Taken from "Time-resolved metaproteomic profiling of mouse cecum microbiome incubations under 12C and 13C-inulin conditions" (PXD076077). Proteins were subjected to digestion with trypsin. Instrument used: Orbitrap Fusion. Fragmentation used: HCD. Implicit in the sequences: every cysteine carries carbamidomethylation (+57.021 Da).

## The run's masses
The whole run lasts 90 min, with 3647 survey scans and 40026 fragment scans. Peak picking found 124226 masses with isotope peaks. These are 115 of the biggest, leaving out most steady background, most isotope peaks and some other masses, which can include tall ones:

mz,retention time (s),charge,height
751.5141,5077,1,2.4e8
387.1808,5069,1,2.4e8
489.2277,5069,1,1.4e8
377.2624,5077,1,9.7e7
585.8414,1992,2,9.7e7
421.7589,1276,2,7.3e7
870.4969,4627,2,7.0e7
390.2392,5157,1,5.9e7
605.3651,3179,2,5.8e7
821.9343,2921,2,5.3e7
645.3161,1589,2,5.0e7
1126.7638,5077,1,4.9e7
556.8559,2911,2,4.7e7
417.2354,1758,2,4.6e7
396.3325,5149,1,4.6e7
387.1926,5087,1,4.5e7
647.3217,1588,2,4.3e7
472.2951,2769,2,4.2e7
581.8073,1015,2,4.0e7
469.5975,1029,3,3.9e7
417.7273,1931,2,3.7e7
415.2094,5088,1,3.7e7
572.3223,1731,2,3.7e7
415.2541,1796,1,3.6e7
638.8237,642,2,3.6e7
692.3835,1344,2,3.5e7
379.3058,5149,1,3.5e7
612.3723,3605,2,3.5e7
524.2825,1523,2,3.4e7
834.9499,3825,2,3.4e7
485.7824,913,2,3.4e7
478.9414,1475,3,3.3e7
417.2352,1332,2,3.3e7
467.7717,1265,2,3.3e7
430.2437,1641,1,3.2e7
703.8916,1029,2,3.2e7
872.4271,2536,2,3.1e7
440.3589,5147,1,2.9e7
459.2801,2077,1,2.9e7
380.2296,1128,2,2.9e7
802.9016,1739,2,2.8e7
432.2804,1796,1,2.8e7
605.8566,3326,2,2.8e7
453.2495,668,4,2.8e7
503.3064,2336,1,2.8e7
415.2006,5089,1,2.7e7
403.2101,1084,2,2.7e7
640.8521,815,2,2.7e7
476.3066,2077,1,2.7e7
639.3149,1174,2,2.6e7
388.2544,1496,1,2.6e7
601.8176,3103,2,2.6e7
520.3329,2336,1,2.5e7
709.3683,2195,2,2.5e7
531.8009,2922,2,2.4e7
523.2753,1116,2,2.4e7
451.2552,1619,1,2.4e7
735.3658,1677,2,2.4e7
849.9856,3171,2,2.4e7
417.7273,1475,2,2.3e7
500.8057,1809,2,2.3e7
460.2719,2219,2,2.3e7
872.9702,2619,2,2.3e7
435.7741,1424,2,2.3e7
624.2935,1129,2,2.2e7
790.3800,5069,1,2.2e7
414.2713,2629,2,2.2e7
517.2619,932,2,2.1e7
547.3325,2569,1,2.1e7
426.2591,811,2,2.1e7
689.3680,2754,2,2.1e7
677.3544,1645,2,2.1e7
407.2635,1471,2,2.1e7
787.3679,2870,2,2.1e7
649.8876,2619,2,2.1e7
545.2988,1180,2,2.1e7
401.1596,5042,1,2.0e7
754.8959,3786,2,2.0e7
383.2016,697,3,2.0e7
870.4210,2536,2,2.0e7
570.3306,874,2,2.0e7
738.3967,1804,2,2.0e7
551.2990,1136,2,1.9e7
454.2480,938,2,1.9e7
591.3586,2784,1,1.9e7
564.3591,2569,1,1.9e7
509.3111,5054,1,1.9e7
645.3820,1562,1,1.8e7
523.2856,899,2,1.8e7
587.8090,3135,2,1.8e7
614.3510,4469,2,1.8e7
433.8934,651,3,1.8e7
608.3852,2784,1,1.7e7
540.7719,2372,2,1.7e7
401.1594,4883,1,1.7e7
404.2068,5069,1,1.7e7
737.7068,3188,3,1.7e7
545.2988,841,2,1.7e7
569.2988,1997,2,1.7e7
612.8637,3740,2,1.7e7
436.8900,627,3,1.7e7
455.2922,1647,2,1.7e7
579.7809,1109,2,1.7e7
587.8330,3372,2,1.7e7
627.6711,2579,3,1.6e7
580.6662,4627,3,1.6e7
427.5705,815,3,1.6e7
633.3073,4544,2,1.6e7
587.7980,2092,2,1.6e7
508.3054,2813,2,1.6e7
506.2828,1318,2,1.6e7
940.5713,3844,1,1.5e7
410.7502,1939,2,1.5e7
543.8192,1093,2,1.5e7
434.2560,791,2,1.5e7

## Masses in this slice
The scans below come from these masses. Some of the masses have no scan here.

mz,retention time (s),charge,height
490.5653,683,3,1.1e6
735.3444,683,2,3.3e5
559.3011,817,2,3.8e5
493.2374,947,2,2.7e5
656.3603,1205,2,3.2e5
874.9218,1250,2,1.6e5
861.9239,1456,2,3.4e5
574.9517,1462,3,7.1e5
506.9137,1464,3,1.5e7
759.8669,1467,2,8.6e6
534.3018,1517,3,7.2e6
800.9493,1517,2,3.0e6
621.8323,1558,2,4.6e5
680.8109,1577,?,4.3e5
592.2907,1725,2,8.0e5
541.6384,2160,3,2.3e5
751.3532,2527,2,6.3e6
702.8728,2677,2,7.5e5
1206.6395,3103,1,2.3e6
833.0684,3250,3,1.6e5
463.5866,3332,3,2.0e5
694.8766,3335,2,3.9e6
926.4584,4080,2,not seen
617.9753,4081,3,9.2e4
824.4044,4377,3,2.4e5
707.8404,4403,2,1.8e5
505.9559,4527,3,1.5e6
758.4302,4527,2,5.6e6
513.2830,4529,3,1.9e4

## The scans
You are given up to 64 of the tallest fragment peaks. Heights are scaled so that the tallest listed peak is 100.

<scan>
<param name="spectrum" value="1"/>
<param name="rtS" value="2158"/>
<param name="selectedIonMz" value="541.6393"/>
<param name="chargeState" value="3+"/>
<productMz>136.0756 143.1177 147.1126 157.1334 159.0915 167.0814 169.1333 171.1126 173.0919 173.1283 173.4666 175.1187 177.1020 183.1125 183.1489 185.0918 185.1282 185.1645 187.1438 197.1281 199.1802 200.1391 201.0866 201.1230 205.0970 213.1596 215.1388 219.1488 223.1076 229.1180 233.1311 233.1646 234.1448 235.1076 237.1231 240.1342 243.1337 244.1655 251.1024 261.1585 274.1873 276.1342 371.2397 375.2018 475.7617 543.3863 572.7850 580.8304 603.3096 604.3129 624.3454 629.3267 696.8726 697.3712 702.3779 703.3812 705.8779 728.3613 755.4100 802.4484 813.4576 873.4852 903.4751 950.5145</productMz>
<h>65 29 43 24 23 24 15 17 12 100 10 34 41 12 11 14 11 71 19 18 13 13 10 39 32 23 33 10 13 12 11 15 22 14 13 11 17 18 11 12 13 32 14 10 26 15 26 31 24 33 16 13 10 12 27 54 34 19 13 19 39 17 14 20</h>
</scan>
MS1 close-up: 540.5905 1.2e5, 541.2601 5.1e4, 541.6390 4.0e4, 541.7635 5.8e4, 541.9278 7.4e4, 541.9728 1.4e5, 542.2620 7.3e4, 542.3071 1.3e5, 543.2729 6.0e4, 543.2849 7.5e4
Ranked matches:
* IVYSPLHGTGNIPVR 0.99
Ions assigned:
175.1187	y1 +R
274.1873	y2 +V
371.2397	y3 +P
813.4576	y8
950.5145	y9 +H
475.7617	y9 2+
580.8304	y11 2+ +PL
624.3454	y12 2+ +S
705.8779	y13 2+ +Y
755.4100	y14 2+ +V
213.1596	b2 +IV
696.8726	y13-H2O 2+
697.3712	y13-NH3 2+
185.1645	a2
136.0756	immonium Y

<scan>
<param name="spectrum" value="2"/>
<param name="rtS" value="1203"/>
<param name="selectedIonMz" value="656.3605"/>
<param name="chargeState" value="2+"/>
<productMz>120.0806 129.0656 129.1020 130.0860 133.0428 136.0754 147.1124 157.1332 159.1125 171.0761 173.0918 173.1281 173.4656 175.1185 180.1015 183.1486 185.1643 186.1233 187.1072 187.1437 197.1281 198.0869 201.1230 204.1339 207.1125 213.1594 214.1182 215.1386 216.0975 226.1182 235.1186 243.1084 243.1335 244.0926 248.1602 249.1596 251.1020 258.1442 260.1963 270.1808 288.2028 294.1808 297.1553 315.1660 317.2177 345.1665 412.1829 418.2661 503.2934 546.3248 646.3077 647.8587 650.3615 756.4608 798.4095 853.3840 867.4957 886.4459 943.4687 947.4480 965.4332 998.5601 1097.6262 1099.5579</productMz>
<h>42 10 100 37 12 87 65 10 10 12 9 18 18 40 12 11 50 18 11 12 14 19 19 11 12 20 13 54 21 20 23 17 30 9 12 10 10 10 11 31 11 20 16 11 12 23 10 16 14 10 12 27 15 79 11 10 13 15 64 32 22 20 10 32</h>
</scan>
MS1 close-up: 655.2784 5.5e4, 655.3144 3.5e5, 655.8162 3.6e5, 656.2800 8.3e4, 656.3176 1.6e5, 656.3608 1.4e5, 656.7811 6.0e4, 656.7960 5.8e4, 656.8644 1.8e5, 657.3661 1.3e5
Ranked matches:
* VIGVGGGGNNVVNR 0.90
Ions assigned:
175.1185	y1 +R
886.4459	y9
943.4687	y10 +G
1099.5579	y12 +GV
213.1594	b2 +VI
270.1808	b3 +G
185.1643	a2
Probable co-eluting peptide: QSVNQPLQTGIK (2+), giving y1 147.1124, b2 216.0975, y2 260.1963, b3 315.1660, y3 317.2177, y4 418.2661, y5 546.3248, y7 756.4608, y9 998.5601, y10 1097.6262

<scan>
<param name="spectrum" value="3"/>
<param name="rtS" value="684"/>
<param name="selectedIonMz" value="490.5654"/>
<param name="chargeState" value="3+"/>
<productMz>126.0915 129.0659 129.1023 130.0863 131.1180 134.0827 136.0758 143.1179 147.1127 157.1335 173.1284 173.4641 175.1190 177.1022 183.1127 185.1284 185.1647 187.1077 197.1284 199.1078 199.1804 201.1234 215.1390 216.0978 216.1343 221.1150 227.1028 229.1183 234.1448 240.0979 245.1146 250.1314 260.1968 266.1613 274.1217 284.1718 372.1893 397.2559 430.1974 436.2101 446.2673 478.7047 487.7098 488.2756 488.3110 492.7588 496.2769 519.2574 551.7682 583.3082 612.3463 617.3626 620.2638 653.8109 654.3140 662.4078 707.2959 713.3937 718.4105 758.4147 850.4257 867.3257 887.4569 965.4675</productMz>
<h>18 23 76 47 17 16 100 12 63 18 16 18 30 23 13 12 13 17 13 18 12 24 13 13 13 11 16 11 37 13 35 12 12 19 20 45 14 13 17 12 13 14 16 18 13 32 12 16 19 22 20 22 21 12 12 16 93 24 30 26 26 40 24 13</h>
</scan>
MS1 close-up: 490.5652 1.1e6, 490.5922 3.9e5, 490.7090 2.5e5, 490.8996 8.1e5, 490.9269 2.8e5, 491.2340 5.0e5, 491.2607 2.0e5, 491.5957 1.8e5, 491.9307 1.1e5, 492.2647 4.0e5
Ranked matches:
* YGFHGTSHSYVSK 0.99
Ions assigned:
147.1127	y1 +K
234.1448	y2 +S
496.2769	y4 +YV
583.3082	y5 +S
965.4675	y9
551.7682	y10 2+ +H
653.8109	y12 2+ +GF
436.2101	y12 3+
487.7098	b9 2+
129.1023	y1-H2O
130.0863	y1-NH3
216.1343	y2-H2O
478.7047	b9-H2O 2+
136.0758	immonium Y
654.3140	y12 2+ 13C

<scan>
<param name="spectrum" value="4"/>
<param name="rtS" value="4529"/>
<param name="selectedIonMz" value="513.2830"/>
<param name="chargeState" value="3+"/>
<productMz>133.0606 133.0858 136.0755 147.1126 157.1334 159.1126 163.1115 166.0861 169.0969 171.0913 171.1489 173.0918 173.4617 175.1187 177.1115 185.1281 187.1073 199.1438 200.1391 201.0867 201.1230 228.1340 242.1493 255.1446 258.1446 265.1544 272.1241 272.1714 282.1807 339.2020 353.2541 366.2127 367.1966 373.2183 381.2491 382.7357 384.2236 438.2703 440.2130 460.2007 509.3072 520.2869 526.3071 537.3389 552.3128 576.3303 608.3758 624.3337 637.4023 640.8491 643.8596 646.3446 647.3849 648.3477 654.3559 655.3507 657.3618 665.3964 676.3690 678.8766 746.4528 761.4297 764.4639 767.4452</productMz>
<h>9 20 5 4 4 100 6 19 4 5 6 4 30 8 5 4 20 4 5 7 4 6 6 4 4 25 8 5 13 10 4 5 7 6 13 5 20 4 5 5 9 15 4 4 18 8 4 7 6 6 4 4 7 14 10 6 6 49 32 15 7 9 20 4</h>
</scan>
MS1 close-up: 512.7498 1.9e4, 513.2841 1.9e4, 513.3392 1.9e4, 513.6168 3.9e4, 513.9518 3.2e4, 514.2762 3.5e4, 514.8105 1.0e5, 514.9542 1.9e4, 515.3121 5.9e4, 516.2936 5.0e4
Ranked matches:
* SVAEALAILQFTPR, carrying a sodium ion in place of a proton (+21.982 Da) at an undetermined site 0.90
Ions assigned:
175.1187	y1 +R
272.1714	y2 +P
373.2183	y3 +T
520.2869	y4 +F
648.3477	y5 +Q
761.4297	y6 +L
640.8491	y11 2+
676.3690	y12 2+ +A
187.1073	b2 +SV
258.1446	b3 +A
255.1446	y2-NH3
169.0969	b2-H2O
159.1126	a2

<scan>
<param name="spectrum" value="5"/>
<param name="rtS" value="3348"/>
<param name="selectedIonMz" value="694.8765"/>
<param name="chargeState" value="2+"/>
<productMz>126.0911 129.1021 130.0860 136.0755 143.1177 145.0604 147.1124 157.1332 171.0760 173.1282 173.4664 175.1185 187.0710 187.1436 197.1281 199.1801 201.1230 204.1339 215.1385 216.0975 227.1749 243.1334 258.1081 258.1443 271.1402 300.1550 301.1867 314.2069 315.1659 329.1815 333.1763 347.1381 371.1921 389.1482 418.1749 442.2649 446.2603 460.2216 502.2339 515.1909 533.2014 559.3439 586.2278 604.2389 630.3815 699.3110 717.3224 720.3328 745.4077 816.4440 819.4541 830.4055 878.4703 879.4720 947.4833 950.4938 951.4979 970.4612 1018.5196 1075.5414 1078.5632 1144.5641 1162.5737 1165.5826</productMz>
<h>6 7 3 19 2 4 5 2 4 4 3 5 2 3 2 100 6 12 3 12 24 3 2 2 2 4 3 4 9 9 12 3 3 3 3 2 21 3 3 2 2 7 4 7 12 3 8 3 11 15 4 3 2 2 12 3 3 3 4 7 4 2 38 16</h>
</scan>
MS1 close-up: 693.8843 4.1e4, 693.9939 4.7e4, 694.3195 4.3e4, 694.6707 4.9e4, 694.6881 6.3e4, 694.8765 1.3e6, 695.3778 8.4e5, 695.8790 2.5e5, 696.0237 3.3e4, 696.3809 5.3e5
Ranked matches:
* LISGAMADAIIEGK 0.99
Ions assigned:
147.1124	y1 +K
204.1339	y2 +G
333.1763	y3 +E
446.2603	y4 +I
559.3439	y5 +I
630.3815	y6 +A
745.4077	y7 +D
816.4440	y8 +A
947.4833	y9 +M
1018.5196	y10 +A
1075.5414	y11 +G
1162.5737	y12 +S
227.1749	b2 +LI
314.2069	b3 +S
442.2649	b5 +GA
830.4055	b9
129.1021	y1-H2O
130.0860	y1-NH3
315.1659	y3-H2O
1144.5641	y12-H2O
199.1801	a2
145.0604	SG internal
173.1282	IS-CO internal
187.0710	AD internal
201.1230	IS internal
215.1385	IE-CO internal
216.0975	SGA internal
243.1334	IE internal
258.1081	ADA internal
258.1443	ISG internal
300.1550	DAI internal
329.1815	ISGA internal
347.1381	SGAM internal
371.1921	ADAI internal
389.1482	AMAD internal

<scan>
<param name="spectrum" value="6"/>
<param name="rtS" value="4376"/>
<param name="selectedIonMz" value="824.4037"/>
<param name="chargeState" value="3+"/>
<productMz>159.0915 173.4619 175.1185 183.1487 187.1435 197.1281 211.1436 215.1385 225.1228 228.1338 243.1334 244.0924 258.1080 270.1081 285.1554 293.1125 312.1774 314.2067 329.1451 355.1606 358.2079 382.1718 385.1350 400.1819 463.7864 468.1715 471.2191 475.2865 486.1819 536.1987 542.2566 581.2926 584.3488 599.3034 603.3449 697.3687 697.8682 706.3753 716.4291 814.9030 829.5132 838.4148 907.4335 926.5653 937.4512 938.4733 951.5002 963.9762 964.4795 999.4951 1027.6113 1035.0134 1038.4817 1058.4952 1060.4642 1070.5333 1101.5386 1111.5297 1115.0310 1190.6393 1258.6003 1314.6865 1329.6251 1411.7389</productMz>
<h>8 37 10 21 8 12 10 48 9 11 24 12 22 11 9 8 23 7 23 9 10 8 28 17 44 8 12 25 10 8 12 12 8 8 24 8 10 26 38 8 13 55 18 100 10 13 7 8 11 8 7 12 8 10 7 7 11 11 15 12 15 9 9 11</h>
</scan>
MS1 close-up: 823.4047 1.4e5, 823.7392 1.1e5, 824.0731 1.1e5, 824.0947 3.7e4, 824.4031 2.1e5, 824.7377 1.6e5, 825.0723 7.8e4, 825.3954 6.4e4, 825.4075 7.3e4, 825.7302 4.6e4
Ranked matches:
* ELLNEYEFPGDDTPIIQGSALK with a sodium ion in place of a proton (+21.982 Da); the site is not settled 0.90
Ions assigned:
475.2865	y5
603.3449	y6 +Q
716.4291	y7 +I
829.5132	y8 +I
926.5653	y9 +P
463.7864	y9 2+
1027.6113	y10 +T
1314.6865	y13 +GDD
1411.7389	y14 +P
706.3753	y14 2+
1058.4952	y19 2+
1115.0310	y20 2+ +L
243.1334	b2 +EL
599.3034	b5 +LNE
1060.4642	b8 +YE(na)F
314.2067	y3-NH3
697.3687	y14-H2O 2+
225.1228	b2-H2O
581.2926	b5-H2O
215.1385	a2
183.1487	PI-CO internal
211.1436	PI internal
228.1338	LN internal
244.0924	NE internal
270.1081	PGD internal
293.1125	EY internal
385.1350	PGDD internal
486.1819	PGDDT internal
697.8682	y14-H2O 2+ 13C

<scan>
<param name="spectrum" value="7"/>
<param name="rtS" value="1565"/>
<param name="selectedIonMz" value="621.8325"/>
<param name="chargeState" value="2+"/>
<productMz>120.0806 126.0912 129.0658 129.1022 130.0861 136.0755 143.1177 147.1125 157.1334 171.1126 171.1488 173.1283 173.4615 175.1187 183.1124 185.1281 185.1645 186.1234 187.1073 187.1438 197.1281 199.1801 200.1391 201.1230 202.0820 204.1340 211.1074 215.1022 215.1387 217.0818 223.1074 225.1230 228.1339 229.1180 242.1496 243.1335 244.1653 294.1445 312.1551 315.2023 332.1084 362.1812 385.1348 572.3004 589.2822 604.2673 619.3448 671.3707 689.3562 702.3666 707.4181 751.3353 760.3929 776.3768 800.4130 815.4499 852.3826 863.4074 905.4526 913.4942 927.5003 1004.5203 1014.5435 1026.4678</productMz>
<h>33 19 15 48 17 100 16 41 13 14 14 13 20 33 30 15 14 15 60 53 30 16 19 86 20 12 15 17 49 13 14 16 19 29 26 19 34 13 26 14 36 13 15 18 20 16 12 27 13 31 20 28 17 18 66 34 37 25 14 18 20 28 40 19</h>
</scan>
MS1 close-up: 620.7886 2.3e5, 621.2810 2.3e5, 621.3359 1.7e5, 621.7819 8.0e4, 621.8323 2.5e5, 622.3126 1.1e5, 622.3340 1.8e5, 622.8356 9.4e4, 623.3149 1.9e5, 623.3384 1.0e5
Ranked matches:
* EVTIEVEQAPK 0.99
Ions assigned:
147.1125	y1 +K
244.1653	y2 +P
315.2023	y3 +A
913.4942	y8
1014.5435	y9 +T
229.1180	b2 +EV
800.4130	b7
129.1022	y1-H2O
130.0861	y1-NH3
211.1074	b2-H2O
312.1551	b3-H2O
201.1230	a2

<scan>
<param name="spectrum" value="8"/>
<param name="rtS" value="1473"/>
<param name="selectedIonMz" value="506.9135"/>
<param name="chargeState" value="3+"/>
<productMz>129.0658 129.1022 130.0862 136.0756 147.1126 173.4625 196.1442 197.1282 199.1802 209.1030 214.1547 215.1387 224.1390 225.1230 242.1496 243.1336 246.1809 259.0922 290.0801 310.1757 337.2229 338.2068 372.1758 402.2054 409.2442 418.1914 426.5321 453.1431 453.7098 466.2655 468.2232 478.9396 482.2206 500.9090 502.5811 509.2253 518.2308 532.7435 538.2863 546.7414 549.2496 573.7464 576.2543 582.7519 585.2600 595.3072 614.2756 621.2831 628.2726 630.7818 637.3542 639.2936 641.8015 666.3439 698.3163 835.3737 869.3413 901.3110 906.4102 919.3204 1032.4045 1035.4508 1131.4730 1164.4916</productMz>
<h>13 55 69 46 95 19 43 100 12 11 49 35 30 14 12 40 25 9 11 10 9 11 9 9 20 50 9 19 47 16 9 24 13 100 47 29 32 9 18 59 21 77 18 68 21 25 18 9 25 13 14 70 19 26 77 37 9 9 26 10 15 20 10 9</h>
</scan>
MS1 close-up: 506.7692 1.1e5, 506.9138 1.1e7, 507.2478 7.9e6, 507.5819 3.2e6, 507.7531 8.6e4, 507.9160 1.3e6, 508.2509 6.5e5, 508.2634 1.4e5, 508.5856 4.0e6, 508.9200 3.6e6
Ranked matches:
* QLLEEAHCEYVK 0.99
Ions assigned:
147.1126	y1 +K
246.1809	y2 +V
409.2442	y3 +Y
538.2863	y4 +E
698.3163	y5 +C
835.3737	y6 +H
418.1914	y6 2+
906.4102	y7 +A
453.7098	y7 2+
1035.4508	y8 +E
518.2308	y8 2+
1164.4916	y9 +E
582.7519	y9 2+
639.2936	y10 2+ +L
426.5321	y10 3+
242.1496	b2 +QL
129.1022	y1-H2O
130.0862	y1-NH3
509.2253	y8-H2O 2+
573.7464	y9-H2O 2+
630.7818	y10-NH3 2+
224.1390	b2-H2O
225.1230	b2-NH3
337.2229	b3-H2O
338.2068	b3-NH3
466.2655	b4-H2O
595.3072	b5-H2O
666.3439	b6-H2O
402.2054	b7-H2O 2+
482.2206	b8-H2O 2+
546.7414	b9-H2O 2+
628.2726	b10-H2O 2+
214.1547	a2
500.9090	prec-H2O 3+
209.1030	AH internal
215.1387	LE-CO internal
243.1336	LE internal
259.0922	EE internal
290.0801	CE internal
372.1758	LEE internal
453.1431	CEY internal
136.0756	immonium Y

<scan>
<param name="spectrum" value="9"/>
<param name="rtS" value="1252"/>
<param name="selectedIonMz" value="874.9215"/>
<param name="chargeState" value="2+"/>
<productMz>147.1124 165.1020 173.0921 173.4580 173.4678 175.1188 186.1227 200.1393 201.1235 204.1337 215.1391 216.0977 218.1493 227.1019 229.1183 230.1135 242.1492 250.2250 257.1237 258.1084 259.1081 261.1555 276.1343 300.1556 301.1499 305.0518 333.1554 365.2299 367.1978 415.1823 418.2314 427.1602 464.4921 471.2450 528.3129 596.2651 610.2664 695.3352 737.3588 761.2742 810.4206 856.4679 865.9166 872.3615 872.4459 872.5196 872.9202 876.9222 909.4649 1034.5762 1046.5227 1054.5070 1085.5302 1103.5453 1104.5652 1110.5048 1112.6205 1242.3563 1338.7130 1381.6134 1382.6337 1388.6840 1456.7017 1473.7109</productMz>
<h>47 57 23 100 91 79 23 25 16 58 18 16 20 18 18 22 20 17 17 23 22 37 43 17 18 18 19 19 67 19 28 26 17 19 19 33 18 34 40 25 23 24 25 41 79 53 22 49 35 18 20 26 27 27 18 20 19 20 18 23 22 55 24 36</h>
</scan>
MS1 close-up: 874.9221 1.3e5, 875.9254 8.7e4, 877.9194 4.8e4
Ranked matches:
* FQGGANAGHTIVNDYGK 0.99
Ions assigned:
147.1124	y1 +K
204.1337	y2 +G
367.1978	y3 +Y
596.2651	y5 +ND
695.3352	y6 +V
909.4649	y8 +TI
1046.5227	y9 +H
1103.5453	y10 +G
1473.7109	y15
737.3588	y15 2+
276.1343	b2 +FQ
333.1554	b3 +G
1054.5070	b11
1382.6337	b14 +VND
186.1227	y2-H2O
1085.5302	y10-H2O
259.1081	b2-NH3
865.9166	prec-H2O 2+
257.1237	ANA internal

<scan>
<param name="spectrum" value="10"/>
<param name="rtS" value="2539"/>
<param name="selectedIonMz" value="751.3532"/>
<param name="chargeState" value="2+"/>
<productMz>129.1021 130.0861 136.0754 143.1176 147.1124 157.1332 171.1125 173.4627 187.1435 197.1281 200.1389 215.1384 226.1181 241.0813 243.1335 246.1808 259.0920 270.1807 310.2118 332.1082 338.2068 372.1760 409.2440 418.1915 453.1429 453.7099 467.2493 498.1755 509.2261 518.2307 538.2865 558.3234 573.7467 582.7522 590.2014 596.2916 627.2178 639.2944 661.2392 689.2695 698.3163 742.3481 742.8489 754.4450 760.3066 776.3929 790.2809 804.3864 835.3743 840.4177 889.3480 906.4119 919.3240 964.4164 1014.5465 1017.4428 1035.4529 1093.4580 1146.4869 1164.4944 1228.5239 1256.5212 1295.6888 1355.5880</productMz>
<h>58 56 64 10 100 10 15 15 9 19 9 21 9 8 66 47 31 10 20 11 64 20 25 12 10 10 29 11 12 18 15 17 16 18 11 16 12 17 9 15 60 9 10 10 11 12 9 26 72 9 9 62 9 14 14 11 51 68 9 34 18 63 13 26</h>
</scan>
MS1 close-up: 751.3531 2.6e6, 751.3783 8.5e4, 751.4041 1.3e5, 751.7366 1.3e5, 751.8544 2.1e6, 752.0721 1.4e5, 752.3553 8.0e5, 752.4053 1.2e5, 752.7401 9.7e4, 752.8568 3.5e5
Against scan 8, the neutral mass is about 17.03 Da lighter. Recurring here: that scan's y6 2+, y7, y7 2+, y8, y8 2+, y9, y9 2+ and y10 2+.
Ranked matches:
* (pyro)-QLLEEAHCEYVK 0.99
Ions assigned:
147.1124	y1 +K
246.1808	y2 +V
409.2440	y3 +Y
538.2865	y4 +E
698.3163	y5 +C
835.3743	y6 +H
418.1915	y6 2+
906.4119	y7 +A
453.7099	y7 2+
1035.4529	y8 +E
518.2307	y8 2+
1164.4944	y9 +E
582.7522	y9 2+
639.2944	y10 2+ +L
338.2068	b3 +(pyro)-QLL
467.2493	b4 +E
596.2916	b5 +E
804.3864	b7 +AH
964.4164	b8 +C
1093.4580	b9 +E
1256.5212	b10 +Y
1355.5880	b11 +V
129.1021	y1-H2O
130.0861	y1-NH3
1017.4428	y8-H2O
509.2261	y8-H2O 2+
1146.4869	y9-H2O
573.7467	y9-H2O 2+
197.1281	a2
310.2118	a3
776.3929	a7
1228.5239	a10
742.3481	prec-H2O 2+
215.1384	LE-CO internal
241.0813	EE-H2O internal
243.1335	LE internal
259.0920	EE internal
372.1760	LEE internal
453.1429	CEY internal
498.1755	EAHC internal
590.2014	HCEY internal
136.0754	immonium Y
742.8489	prec-H2O 2+ 13C

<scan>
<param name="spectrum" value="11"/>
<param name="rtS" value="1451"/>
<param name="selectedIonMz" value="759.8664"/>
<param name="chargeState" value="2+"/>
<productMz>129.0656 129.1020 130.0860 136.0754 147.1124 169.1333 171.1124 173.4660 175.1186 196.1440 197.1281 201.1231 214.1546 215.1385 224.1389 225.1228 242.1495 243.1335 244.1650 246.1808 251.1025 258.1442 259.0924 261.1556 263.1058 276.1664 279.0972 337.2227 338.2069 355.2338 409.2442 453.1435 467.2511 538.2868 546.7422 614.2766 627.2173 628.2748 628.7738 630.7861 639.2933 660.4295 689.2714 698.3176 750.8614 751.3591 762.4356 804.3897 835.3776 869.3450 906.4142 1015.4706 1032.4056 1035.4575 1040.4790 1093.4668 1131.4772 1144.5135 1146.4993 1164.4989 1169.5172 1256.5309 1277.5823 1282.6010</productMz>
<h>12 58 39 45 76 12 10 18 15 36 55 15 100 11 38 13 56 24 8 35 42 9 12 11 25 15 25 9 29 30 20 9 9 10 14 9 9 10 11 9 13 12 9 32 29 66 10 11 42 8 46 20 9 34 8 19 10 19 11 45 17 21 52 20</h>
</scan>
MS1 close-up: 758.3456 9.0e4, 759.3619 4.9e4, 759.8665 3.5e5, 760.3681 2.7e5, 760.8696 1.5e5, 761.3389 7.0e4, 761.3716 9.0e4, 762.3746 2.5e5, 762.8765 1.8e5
Same neutral mass as scan 8, in a different charge state and at about the same time. Shared peaks include scan 8's y3, y4, y5, y6, y7, y8, y9 and y10 2+.
Ranked matches:
* QLLEEAHCEYVK 0.99
Ions assigned:
147.1124	y1 +K
246.1808	y2 +V
409.2442	y3 +Y
538.2868	y4 +E
698.3176	y5 +C
835.3776	y6 +H
906.4142	y7 +A
1035.4575	y8 +E
1164.4989	y9 +E
1277.5823	y10 +L
639.2933	y10 2+
242.1495	b2 +QL
355.2338	b3 +L
129.1020	y1-H2O
130.0860	y1-NH3
630.7861	y10-NH3 2+
224.1389	b2-H2O
225.1228	b2-NH3
337.2227	b3-H2O
338.2069	b3-NH3
467.2511	b4-NH3
804.3897	b7-NH3
1093.4668	b9-NH3
546.7422	b9-H2O 2+
1256.5309	b10-NH3
628.2748	b10-H2O 2+
214.1546	a2
750.8614	prec-H2O 2+
751.3591	prec-NH3 2+
215.1385	LE-CO internal
243.1335	LE internal
259.0924	EE internal
453.1435	CEY internal
136.0754	immonium Y
628.7738	b10-H2O 2+ 13C

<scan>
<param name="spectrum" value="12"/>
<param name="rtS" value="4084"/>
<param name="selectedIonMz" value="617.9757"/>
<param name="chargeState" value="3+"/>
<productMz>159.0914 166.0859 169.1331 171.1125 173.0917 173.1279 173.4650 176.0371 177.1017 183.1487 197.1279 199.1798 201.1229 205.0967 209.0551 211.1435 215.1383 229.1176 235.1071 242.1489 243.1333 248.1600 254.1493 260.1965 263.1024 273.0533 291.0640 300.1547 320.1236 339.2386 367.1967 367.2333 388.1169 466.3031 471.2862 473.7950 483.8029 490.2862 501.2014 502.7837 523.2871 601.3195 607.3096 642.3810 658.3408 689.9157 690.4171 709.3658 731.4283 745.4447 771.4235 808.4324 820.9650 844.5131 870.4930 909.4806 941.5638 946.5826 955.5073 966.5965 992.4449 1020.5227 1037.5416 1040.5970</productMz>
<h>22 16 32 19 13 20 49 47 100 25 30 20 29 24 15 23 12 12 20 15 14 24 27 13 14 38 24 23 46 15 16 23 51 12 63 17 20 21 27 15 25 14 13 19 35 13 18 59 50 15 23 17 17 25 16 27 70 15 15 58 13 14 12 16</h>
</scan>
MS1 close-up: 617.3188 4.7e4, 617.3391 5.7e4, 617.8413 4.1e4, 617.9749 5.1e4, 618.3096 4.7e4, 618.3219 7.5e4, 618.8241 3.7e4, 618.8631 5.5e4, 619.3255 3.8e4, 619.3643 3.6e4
Ranked matches:
* ATDGEEVIQTVWGVGYK 0.90
Ions assigned:
367.1967	y3 +GYK
523.2871	y5 +GV
709.3658	y6 +W
808.4324	y7 +V
909.4806	y8 +T
1037.5416	y9 +Q
173.0917	b2 +AT
159.0914	immonium W

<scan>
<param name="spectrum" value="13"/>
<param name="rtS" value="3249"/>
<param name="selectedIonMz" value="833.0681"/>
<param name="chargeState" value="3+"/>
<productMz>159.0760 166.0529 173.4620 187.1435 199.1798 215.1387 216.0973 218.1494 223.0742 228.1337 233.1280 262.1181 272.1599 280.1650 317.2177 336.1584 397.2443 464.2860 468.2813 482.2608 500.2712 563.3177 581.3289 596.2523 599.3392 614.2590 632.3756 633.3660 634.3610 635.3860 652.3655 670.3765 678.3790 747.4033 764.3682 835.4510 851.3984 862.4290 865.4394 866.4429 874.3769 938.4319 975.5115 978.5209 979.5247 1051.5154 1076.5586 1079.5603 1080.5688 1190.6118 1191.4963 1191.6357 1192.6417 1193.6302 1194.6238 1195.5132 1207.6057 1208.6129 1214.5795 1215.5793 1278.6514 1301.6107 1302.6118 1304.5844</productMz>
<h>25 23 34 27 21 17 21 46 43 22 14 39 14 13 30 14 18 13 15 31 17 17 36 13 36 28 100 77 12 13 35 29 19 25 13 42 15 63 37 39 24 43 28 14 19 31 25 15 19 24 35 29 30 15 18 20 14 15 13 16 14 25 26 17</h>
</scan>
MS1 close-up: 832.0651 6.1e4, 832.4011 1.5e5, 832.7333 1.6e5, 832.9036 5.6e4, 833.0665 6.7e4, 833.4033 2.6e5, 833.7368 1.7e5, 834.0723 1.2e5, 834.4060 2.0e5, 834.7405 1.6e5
Ranked matches:
* ITHDM(ox)PYSTELNTLDDPAFVAK isolated at M+3 0.95
Ions assigned:
218.1494	y2 +AK
317.2177	y3 +V
464.2860	y4 +F
632.3756	y6 +PA
747.4033	y7 +D
862.4290	y8 +D
975.5115	y9 +L
1076.5586	y10 +T
1190.6118	y11 +N
215.1387	b2 +IT
614.2590	b5 +HDM(ox)
874.3769	b7 +PY
1191.4963	b10 +STE
596.2523	b10 2+
1304.5844	b11 +L
187.1435	a2

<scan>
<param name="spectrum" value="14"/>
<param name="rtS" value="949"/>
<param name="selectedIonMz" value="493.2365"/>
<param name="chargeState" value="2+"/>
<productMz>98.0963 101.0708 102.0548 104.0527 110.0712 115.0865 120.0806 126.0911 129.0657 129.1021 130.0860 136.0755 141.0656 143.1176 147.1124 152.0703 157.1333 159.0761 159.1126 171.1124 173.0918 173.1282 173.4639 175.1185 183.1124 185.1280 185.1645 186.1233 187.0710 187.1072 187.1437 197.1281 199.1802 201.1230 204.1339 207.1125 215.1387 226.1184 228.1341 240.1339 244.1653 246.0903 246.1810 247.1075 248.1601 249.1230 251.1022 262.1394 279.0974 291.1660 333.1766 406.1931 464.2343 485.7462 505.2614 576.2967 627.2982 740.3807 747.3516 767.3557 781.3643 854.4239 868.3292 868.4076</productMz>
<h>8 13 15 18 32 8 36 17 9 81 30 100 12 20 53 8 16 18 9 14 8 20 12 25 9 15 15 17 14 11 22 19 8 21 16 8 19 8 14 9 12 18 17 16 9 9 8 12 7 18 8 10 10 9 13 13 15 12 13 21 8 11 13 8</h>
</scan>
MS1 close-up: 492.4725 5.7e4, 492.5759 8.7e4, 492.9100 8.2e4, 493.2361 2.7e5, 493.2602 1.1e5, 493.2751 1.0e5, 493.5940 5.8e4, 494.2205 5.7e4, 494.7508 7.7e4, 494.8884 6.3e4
Ranked matches:
* MNIYTTDK 0.99
Ions assigned:
147.1124	y1 +K
262.1394	y2 +D
464.2343	y4 +TT
627.2982	y5 +Y
740.3807	y6 +I
854.4239	y7 +N
246.0903	b2 +MN
129.1021	y1-H2O
130.0860	y1-NH3
104.0527	immonium M
136.0755	immonium Y

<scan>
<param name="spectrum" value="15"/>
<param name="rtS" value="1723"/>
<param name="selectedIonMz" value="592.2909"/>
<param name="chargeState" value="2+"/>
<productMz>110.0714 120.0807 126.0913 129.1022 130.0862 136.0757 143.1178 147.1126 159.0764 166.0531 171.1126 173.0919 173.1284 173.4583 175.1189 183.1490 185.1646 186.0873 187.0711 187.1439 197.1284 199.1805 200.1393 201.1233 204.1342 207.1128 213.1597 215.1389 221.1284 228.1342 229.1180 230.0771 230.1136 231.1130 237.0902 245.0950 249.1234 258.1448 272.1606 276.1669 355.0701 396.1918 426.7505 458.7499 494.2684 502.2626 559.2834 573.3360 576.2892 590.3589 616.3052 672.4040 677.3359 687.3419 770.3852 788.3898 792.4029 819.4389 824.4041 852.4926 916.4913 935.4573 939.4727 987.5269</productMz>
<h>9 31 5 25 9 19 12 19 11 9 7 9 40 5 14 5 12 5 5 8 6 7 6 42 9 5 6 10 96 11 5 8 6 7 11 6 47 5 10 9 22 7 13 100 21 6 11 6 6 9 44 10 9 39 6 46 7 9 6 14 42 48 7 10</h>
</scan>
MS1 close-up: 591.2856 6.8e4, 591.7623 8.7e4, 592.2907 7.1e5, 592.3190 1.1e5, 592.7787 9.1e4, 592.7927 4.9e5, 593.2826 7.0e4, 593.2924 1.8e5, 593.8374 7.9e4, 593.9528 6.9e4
Ranked matches:
* TFFTAGGPETR 0.99
Ions assigned:
175.1189	y1 +R
276.1669	y2 +T
502.2626	y4 +PE
559.2834	y5 +G
616.3052	y6 +G
687.3419	y7 +A
788.3898	y8 +T
935.4573	y9 +F
249.1234	b2 +TF
396.1918	b3 +F
770.3852	y8-H2O
231.1130	b2-H2O
221.1284	a2
186.0873	AGG internal
230.1136	TAG internal
120.0807	immonium F

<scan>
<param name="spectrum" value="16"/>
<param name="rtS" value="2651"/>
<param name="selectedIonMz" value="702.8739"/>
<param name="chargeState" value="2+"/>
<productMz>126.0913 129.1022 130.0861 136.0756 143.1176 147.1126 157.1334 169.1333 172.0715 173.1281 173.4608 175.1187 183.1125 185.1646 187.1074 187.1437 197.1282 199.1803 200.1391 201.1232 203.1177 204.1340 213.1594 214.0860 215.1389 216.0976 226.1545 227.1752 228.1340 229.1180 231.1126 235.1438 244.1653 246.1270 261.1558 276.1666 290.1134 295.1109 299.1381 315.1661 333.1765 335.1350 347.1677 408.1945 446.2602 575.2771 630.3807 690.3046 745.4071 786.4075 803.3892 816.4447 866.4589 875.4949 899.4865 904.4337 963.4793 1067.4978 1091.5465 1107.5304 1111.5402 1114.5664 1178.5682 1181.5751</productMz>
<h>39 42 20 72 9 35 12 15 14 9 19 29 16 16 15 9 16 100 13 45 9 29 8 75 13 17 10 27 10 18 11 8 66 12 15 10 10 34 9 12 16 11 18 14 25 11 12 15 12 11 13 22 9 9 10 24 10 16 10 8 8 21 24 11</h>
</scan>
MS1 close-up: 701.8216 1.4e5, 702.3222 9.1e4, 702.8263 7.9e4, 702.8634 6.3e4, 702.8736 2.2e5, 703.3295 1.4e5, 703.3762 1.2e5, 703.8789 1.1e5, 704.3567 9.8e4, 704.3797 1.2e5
Relative to scan 5, this peptide measures about 15.99 Da heavier. The peaks in common include that scan's b2, y1, y2, y3, y4, y6, y7 and y8. Moved by the same mass: scan 5's y9 to 963.4793, y11 to 1091.5465, y12 to 1178.5682.
Ranked matches:
* LISGAM(ox)ADAIIEGK 0.99
Ions assigned:
147.1126	y1 +K
204.1340	y2 +G
333.1765	y3 +E
446.2602	y4 +I
630.3807	y6 +AI
745.4071	y7 +D
816.4447	y8 +A
963.4793	y9 +M(ox)
1091.5465	y11 +GA
1178.5682	y12 +S
227.1752	b2 +LI
129.1022	y1-H2O
130.0861	y1-NH3
187.1074	y2-NH3
315.1661	y3-H2O
899.4865	y9-CH4SO
1114.5664	y12-CH4SO
199.1803	a2
216.0976	SGA internal

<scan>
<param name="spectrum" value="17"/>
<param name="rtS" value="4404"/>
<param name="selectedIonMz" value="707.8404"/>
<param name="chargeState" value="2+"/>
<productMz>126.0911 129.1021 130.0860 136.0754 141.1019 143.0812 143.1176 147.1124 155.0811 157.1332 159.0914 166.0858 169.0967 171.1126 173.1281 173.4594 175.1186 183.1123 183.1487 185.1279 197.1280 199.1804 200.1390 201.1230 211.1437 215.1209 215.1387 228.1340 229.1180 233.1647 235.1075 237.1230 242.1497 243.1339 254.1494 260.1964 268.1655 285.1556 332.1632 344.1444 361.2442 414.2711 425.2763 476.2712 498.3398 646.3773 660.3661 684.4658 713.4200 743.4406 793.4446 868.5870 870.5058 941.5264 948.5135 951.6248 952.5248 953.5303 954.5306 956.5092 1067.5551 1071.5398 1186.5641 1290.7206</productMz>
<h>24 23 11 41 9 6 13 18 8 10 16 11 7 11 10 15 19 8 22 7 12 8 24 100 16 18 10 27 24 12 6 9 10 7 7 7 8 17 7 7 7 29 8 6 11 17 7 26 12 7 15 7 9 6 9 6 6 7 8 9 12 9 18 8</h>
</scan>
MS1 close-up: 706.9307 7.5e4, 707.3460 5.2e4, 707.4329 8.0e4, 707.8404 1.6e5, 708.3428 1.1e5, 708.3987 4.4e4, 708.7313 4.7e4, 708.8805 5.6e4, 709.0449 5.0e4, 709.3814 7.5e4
Ranked matches:
* DIDDYFGLDTLK 0.99
Ions assigned:
147.1124	y1 +K
260.1964	y2 +L
361.2442	y3 +T
476.2712	y4 +D
646.3773	y6 +GL
793.4446	y7 +F
956.5092	y8 +Y
1071.5398	y9 +D
1186.5641	y10 +D
229.1180	b2 +DI
344.1444	b3 +D
129.1021	y1-H2O
130.0860	y1-NH3
201.1230	a2
136.0754	immonium Y

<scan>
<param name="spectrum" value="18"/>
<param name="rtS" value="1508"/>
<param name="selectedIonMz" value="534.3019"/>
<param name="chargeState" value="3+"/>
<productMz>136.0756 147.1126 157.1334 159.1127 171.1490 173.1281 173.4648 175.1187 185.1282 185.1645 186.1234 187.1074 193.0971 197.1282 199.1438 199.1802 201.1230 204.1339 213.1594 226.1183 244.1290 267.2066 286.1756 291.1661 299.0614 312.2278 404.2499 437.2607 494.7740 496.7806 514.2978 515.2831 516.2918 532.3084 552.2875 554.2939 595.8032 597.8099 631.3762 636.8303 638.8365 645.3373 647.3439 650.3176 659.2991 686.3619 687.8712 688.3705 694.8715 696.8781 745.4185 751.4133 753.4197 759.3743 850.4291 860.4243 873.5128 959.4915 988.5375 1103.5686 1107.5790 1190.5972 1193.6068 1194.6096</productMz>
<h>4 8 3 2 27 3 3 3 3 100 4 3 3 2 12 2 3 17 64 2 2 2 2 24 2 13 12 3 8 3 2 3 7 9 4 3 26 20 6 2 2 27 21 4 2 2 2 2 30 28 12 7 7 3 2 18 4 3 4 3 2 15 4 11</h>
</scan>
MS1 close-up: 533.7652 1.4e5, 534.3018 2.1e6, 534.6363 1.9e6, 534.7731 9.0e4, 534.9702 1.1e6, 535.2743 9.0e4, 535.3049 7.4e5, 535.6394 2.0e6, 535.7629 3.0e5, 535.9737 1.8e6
Ranked matches:
* VLVVSDDKNVQLSGK 0.99
Ions assigned:
147.1126	y1 +K
204.1339	y2 +G
291.1661	y3 +S
404.2499	y4 +L
532.3084	y5 +Q
631.3762	y6 +V
745.4185	y7 +N
873.5128	y8 +K
437.2607	y8 2+
988.5375	y9 +D
494.7740	y9 2+
1103.5686	y10 +D
552.2875	y10 2+
1190.5972	y11 +S
595.8032	y11 2+
645.3373	y12 2+ +V
694.8715	y13 2+ +V
751.4133	y14 2+ +L
213.1594	b2 +VL
312.2278	b3 +V
186.1234	y2-H2O
187.1074	y2-NH3
514.2978	y5-H2O
515.2831	y5-NH3
636.8303	y12-NH3 2+
686.3619	y13-NH3 2+
185.1645	a2
171.1490	VV-CO internal
173.1281	LS-CO internal
199.1438	VV internal
201.1230	LS internal
244.1290	DK internal
286.1756	VVS internal

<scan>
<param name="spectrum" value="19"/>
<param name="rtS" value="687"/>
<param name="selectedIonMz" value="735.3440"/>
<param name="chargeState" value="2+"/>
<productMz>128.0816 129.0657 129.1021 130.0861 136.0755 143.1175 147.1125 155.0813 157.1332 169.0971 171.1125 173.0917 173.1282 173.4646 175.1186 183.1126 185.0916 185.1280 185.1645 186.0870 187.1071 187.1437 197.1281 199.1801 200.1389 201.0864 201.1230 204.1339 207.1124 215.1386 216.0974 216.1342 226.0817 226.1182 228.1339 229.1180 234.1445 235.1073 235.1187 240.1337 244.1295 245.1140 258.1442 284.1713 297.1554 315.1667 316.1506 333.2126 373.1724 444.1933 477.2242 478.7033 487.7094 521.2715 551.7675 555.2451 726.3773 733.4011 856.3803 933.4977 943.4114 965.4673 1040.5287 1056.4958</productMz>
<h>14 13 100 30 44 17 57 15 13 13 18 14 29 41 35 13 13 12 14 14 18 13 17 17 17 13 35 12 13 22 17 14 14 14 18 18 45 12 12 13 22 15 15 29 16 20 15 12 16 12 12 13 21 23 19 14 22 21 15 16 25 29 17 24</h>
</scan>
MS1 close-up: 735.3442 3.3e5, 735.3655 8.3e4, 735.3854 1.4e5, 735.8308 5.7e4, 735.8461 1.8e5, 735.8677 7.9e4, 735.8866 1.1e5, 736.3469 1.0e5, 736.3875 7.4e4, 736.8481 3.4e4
Same neutral mass as scan 3, in a different charge state and at about the same time. Recurring here: that scan's b9 2+, y1, y2, y9 and y10 2+.
Ranked matches:
* YGFHGTSHSYVSK 0.99
Ions assigned:
147.1125	y1 +K
234.1445	y2 +S
333.2126	y3 +V
965.4673	y9
551.7675	y10 2+ +H
444.1933	b8 2+
487.7094	b9 2+ +S
129.1021	y1-H2O
130.0861	y1-NH3
216.1342	y2-H2O
478.7033	b9-H2O 2+
136.0755	immonium Y

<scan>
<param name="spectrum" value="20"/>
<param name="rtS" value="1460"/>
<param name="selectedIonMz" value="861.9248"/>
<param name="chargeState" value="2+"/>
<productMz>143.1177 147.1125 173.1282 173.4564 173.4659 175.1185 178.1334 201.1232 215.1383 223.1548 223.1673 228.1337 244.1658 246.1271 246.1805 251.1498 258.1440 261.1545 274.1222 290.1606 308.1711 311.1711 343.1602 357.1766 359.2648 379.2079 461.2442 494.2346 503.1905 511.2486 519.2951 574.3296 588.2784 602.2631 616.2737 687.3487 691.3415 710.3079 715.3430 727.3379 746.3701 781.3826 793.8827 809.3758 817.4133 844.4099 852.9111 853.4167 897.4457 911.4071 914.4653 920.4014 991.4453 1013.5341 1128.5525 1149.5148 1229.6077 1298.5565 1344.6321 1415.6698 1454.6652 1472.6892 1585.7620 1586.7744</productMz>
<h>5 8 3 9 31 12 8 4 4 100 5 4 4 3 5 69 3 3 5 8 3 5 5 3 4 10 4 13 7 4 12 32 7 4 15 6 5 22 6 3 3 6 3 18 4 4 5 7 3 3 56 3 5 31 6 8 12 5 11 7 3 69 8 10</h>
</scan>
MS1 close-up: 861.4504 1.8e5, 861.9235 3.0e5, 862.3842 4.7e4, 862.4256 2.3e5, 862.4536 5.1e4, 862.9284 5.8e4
Ranked matches:
* HIGADTDVPAGDIGTGAR 0.99
Ions assigned:
175.1185	y1 +R
461.2442	y5
574.3296	y6 +I
746.3701	y8 +GD
817.4133	y9 +A
914.4653	y10 +P
1013.5341	y11 +V
1128.5525	y12 +D
1229.6077	y13 +T
1344.6321	y14 +D
1415.6698	y15 +A
1472.6892	y16 +G
1585.7620	y17 +I
251.1498	b2 +HI
308.1711	b3 +G
379.2079	b4 +A
494.2346	b5 +D
710.3079	b7 +TD
809.3758	b8 +V
1149.5148	b12
897.4457	y10-NH3
290.1606	b3-H2O
223.1548	a2
781.3826	a8
852.9111	prec-H2O 2+
343.1602	GDIG internal
357.1766	IGAD internal
511.2486	PAGDIG internal
853.4167	prec-H2O 2+ 13C
1586.7744	y17 13C

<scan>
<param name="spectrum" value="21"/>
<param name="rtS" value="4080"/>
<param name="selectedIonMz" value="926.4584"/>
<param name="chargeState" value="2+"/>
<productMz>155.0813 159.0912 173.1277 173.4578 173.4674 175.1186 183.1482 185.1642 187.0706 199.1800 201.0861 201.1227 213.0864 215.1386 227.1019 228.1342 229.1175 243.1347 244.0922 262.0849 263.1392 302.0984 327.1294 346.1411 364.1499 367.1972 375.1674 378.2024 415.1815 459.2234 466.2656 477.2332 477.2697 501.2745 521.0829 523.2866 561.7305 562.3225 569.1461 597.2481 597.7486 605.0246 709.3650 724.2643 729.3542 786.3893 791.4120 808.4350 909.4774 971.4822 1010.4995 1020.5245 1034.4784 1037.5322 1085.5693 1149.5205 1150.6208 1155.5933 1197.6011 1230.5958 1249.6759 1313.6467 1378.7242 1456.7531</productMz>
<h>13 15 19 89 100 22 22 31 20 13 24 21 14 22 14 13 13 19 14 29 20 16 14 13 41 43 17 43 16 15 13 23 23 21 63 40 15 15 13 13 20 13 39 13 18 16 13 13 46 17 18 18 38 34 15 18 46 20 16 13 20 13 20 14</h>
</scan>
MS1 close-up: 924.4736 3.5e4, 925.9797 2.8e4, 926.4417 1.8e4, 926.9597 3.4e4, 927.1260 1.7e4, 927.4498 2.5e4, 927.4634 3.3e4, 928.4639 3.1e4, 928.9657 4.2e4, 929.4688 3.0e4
Same neutral mass as scan 12, at another charge and at about the same time. Recurring here: scan 12's y3, y5, y6, y7, y8 and y9.
Ranked matches:
* ATDGEEVIQTVWGVGYK 0.99
Ions assigned:
367.1972	y3 +GYK
466.2656	y4 +V
523.2866	y5 +G
709.3650	y6 +W
808.4350	y7 +V
909.4774	y8 +T
1037.5322	y9 +Q
1150.6208	y10 +I
1249.6759	y11 +V
1378.7242	y12 +E
791.4120	y7-NH3
1020.5245	y9-NH3
155.0813	b2-H2O
327.1294	b4-H2O
302.0984	DGE internal
415.1815	GEEV internal
159.0912	immonium W

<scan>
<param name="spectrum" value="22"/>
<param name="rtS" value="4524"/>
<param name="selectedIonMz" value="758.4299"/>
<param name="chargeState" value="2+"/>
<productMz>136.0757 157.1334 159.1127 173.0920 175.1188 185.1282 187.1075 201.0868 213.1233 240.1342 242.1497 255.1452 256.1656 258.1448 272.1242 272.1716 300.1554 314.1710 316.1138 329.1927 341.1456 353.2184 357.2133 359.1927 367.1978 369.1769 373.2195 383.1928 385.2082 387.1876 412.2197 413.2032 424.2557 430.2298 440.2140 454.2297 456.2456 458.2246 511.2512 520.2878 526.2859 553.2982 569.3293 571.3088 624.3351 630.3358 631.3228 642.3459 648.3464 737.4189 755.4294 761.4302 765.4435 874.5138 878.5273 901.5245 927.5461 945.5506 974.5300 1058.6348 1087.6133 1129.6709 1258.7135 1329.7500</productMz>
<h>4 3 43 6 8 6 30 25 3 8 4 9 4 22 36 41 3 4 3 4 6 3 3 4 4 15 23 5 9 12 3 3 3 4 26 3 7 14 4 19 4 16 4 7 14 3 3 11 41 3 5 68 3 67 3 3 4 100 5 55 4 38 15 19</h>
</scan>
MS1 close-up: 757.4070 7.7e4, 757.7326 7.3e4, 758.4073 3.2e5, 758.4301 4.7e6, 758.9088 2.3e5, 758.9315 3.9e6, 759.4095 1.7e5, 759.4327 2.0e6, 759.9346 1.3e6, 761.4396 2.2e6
Against scan 4, this peptide measures about 21.98 Da lighter. Shared peaks include that scan's b2, b3, y1, y2, y3, y4, y5 and y6.
Ranked matches:
* SVAEALAILQFTPR 0.99
Ions assigned:
175.1188	y1 +R
272.1716	y2 +P
373.2195	y3 +T
520.2878	y4 +F
648.3464	y5 +Q
761.4302	y6 +L
874.5138	y7 +I
945.5506	y8 +A
1058.6348	y9 +L
1129.6709	y10 +A
1258.7135	y11 +E
1329.7500	y12 +A
187.1075	b2 +SV
258.1448	b3 +A
387.1876	b4 +E
458.2246	b5 +A
571.3088	b6 +L
642.3459	b7 +A
755.4294	b8 +I
255.1452	y2-NH3
630.3358	y5-H2O
631.3228	y5-NH3
927.5461	y8-H2O
240.1342	b3-H2O
369.1769	b4-H2O
440.2140	b5-H2O
553.2982	b6-H2O
624.3351	b7-H2O
737.4189	b8-H2O
159.1127	a2
359.1927	a4
430.2298	a5
157.1334	AL-CO internal
173.0920	AE-CO internal
185.1282	AL internal
201.0868	AE internal
242.1497	LQ internal
256.1656	ALA internal
272.1242	AEA internal
300.1554	VAE internal
314.1710	EAL internal
385.2082	AEAL internal

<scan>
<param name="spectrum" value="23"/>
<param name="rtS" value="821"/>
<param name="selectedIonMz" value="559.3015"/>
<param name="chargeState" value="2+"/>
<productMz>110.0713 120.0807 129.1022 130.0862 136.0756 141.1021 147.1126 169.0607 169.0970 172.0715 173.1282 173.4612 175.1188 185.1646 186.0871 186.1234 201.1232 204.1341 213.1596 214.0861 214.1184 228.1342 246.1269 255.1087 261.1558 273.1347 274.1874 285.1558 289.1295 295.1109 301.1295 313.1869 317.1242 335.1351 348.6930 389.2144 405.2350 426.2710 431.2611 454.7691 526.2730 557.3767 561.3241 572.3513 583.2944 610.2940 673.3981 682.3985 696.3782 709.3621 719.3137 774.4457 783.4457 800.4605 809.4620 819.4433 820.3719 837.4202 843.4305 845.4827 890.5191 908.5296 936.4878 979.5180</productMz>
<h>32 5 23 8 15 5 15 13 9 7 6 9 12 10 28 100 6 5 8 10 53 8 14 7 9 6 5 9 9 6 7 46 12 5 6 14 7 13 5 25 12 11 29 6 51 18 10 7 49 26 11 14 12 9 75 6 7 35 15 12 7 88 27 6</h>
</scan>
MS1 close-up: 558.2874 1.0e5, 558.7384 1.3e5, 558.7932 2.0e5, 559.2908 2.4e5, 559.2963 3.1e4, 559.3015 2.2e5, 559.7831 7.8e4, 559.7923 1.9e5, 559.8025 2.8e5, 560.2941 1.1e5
Ranked matches:
* NGTATTINVAR 0.90
Ions assigned:
175.1188	y1 +R
572.3513	y5
673.3981	y6 +T
774.4457	y7 +T
845.4827	y8 +A
172.0715	b2 +NG
255.1087	b3-H2O

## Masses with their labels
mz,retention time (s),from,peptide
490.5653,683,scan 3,YGFHGTSHSYVSK
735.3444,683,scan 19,YGFHGTSHSYVSK
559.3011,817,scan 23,NGTATTINVAR
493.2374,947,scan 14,MNIYTTDK
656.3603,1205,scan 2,VIGVGGGGNNVVNR
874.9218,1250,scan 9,FQGGANAGHTIVNDYGK
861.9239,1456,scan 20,HIGADTDVPAGDIGTGAR
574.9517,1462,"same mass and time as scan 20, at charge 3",HIGADTDVPAGDIGTGAR
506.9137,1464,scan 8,QLLEEAHCEYVK
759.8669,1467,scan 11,QLLEEAHCEYVK
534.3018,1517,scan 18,VLVVSDDKNVQLSGK
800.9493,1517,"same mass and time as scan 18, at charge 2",VLVVSDDKNVQLSGK
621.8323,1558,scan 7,EVTIEVEQAPK
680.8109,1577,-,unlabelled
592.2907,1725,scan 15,TFFTAGGPETR
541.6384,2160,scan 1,IVYSPLHGTGNIPVR
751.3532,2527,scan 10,(pyro)-QLLEEAHCEYVK
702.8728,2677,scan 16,LISGAM(ox)ADAIIEGK
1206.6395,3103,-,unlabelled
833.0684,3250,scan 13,ITHDM(ox)PYSTELNTLDDPAFVAK isolated at M+3
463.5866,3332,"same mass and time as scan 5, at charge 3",LISGAMADAIIEGK
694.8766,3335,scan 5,LISGAMADAIIEGK
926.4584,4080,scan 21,ATDGEEVIQTVWGVGYK
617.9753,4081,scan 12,ATDGEEVIQTVWGVGYK
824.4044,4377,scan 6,"ELLNEYEFPGDDTPIIQGSALK and a sodium ion in place of a proton (+21.982 Da), position not fixed by the fragments"
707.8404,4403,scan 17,DIDDYFGLDTLK
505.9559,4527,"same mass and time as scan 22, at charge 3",SVAEALAILQFTPR
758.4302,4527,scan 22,SVAEALAILQFTPR
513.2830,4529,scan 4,"SVAEALAILQFTPR, carrying a sodium ion in place of a proton (+21.982 Da) at an undetermined site"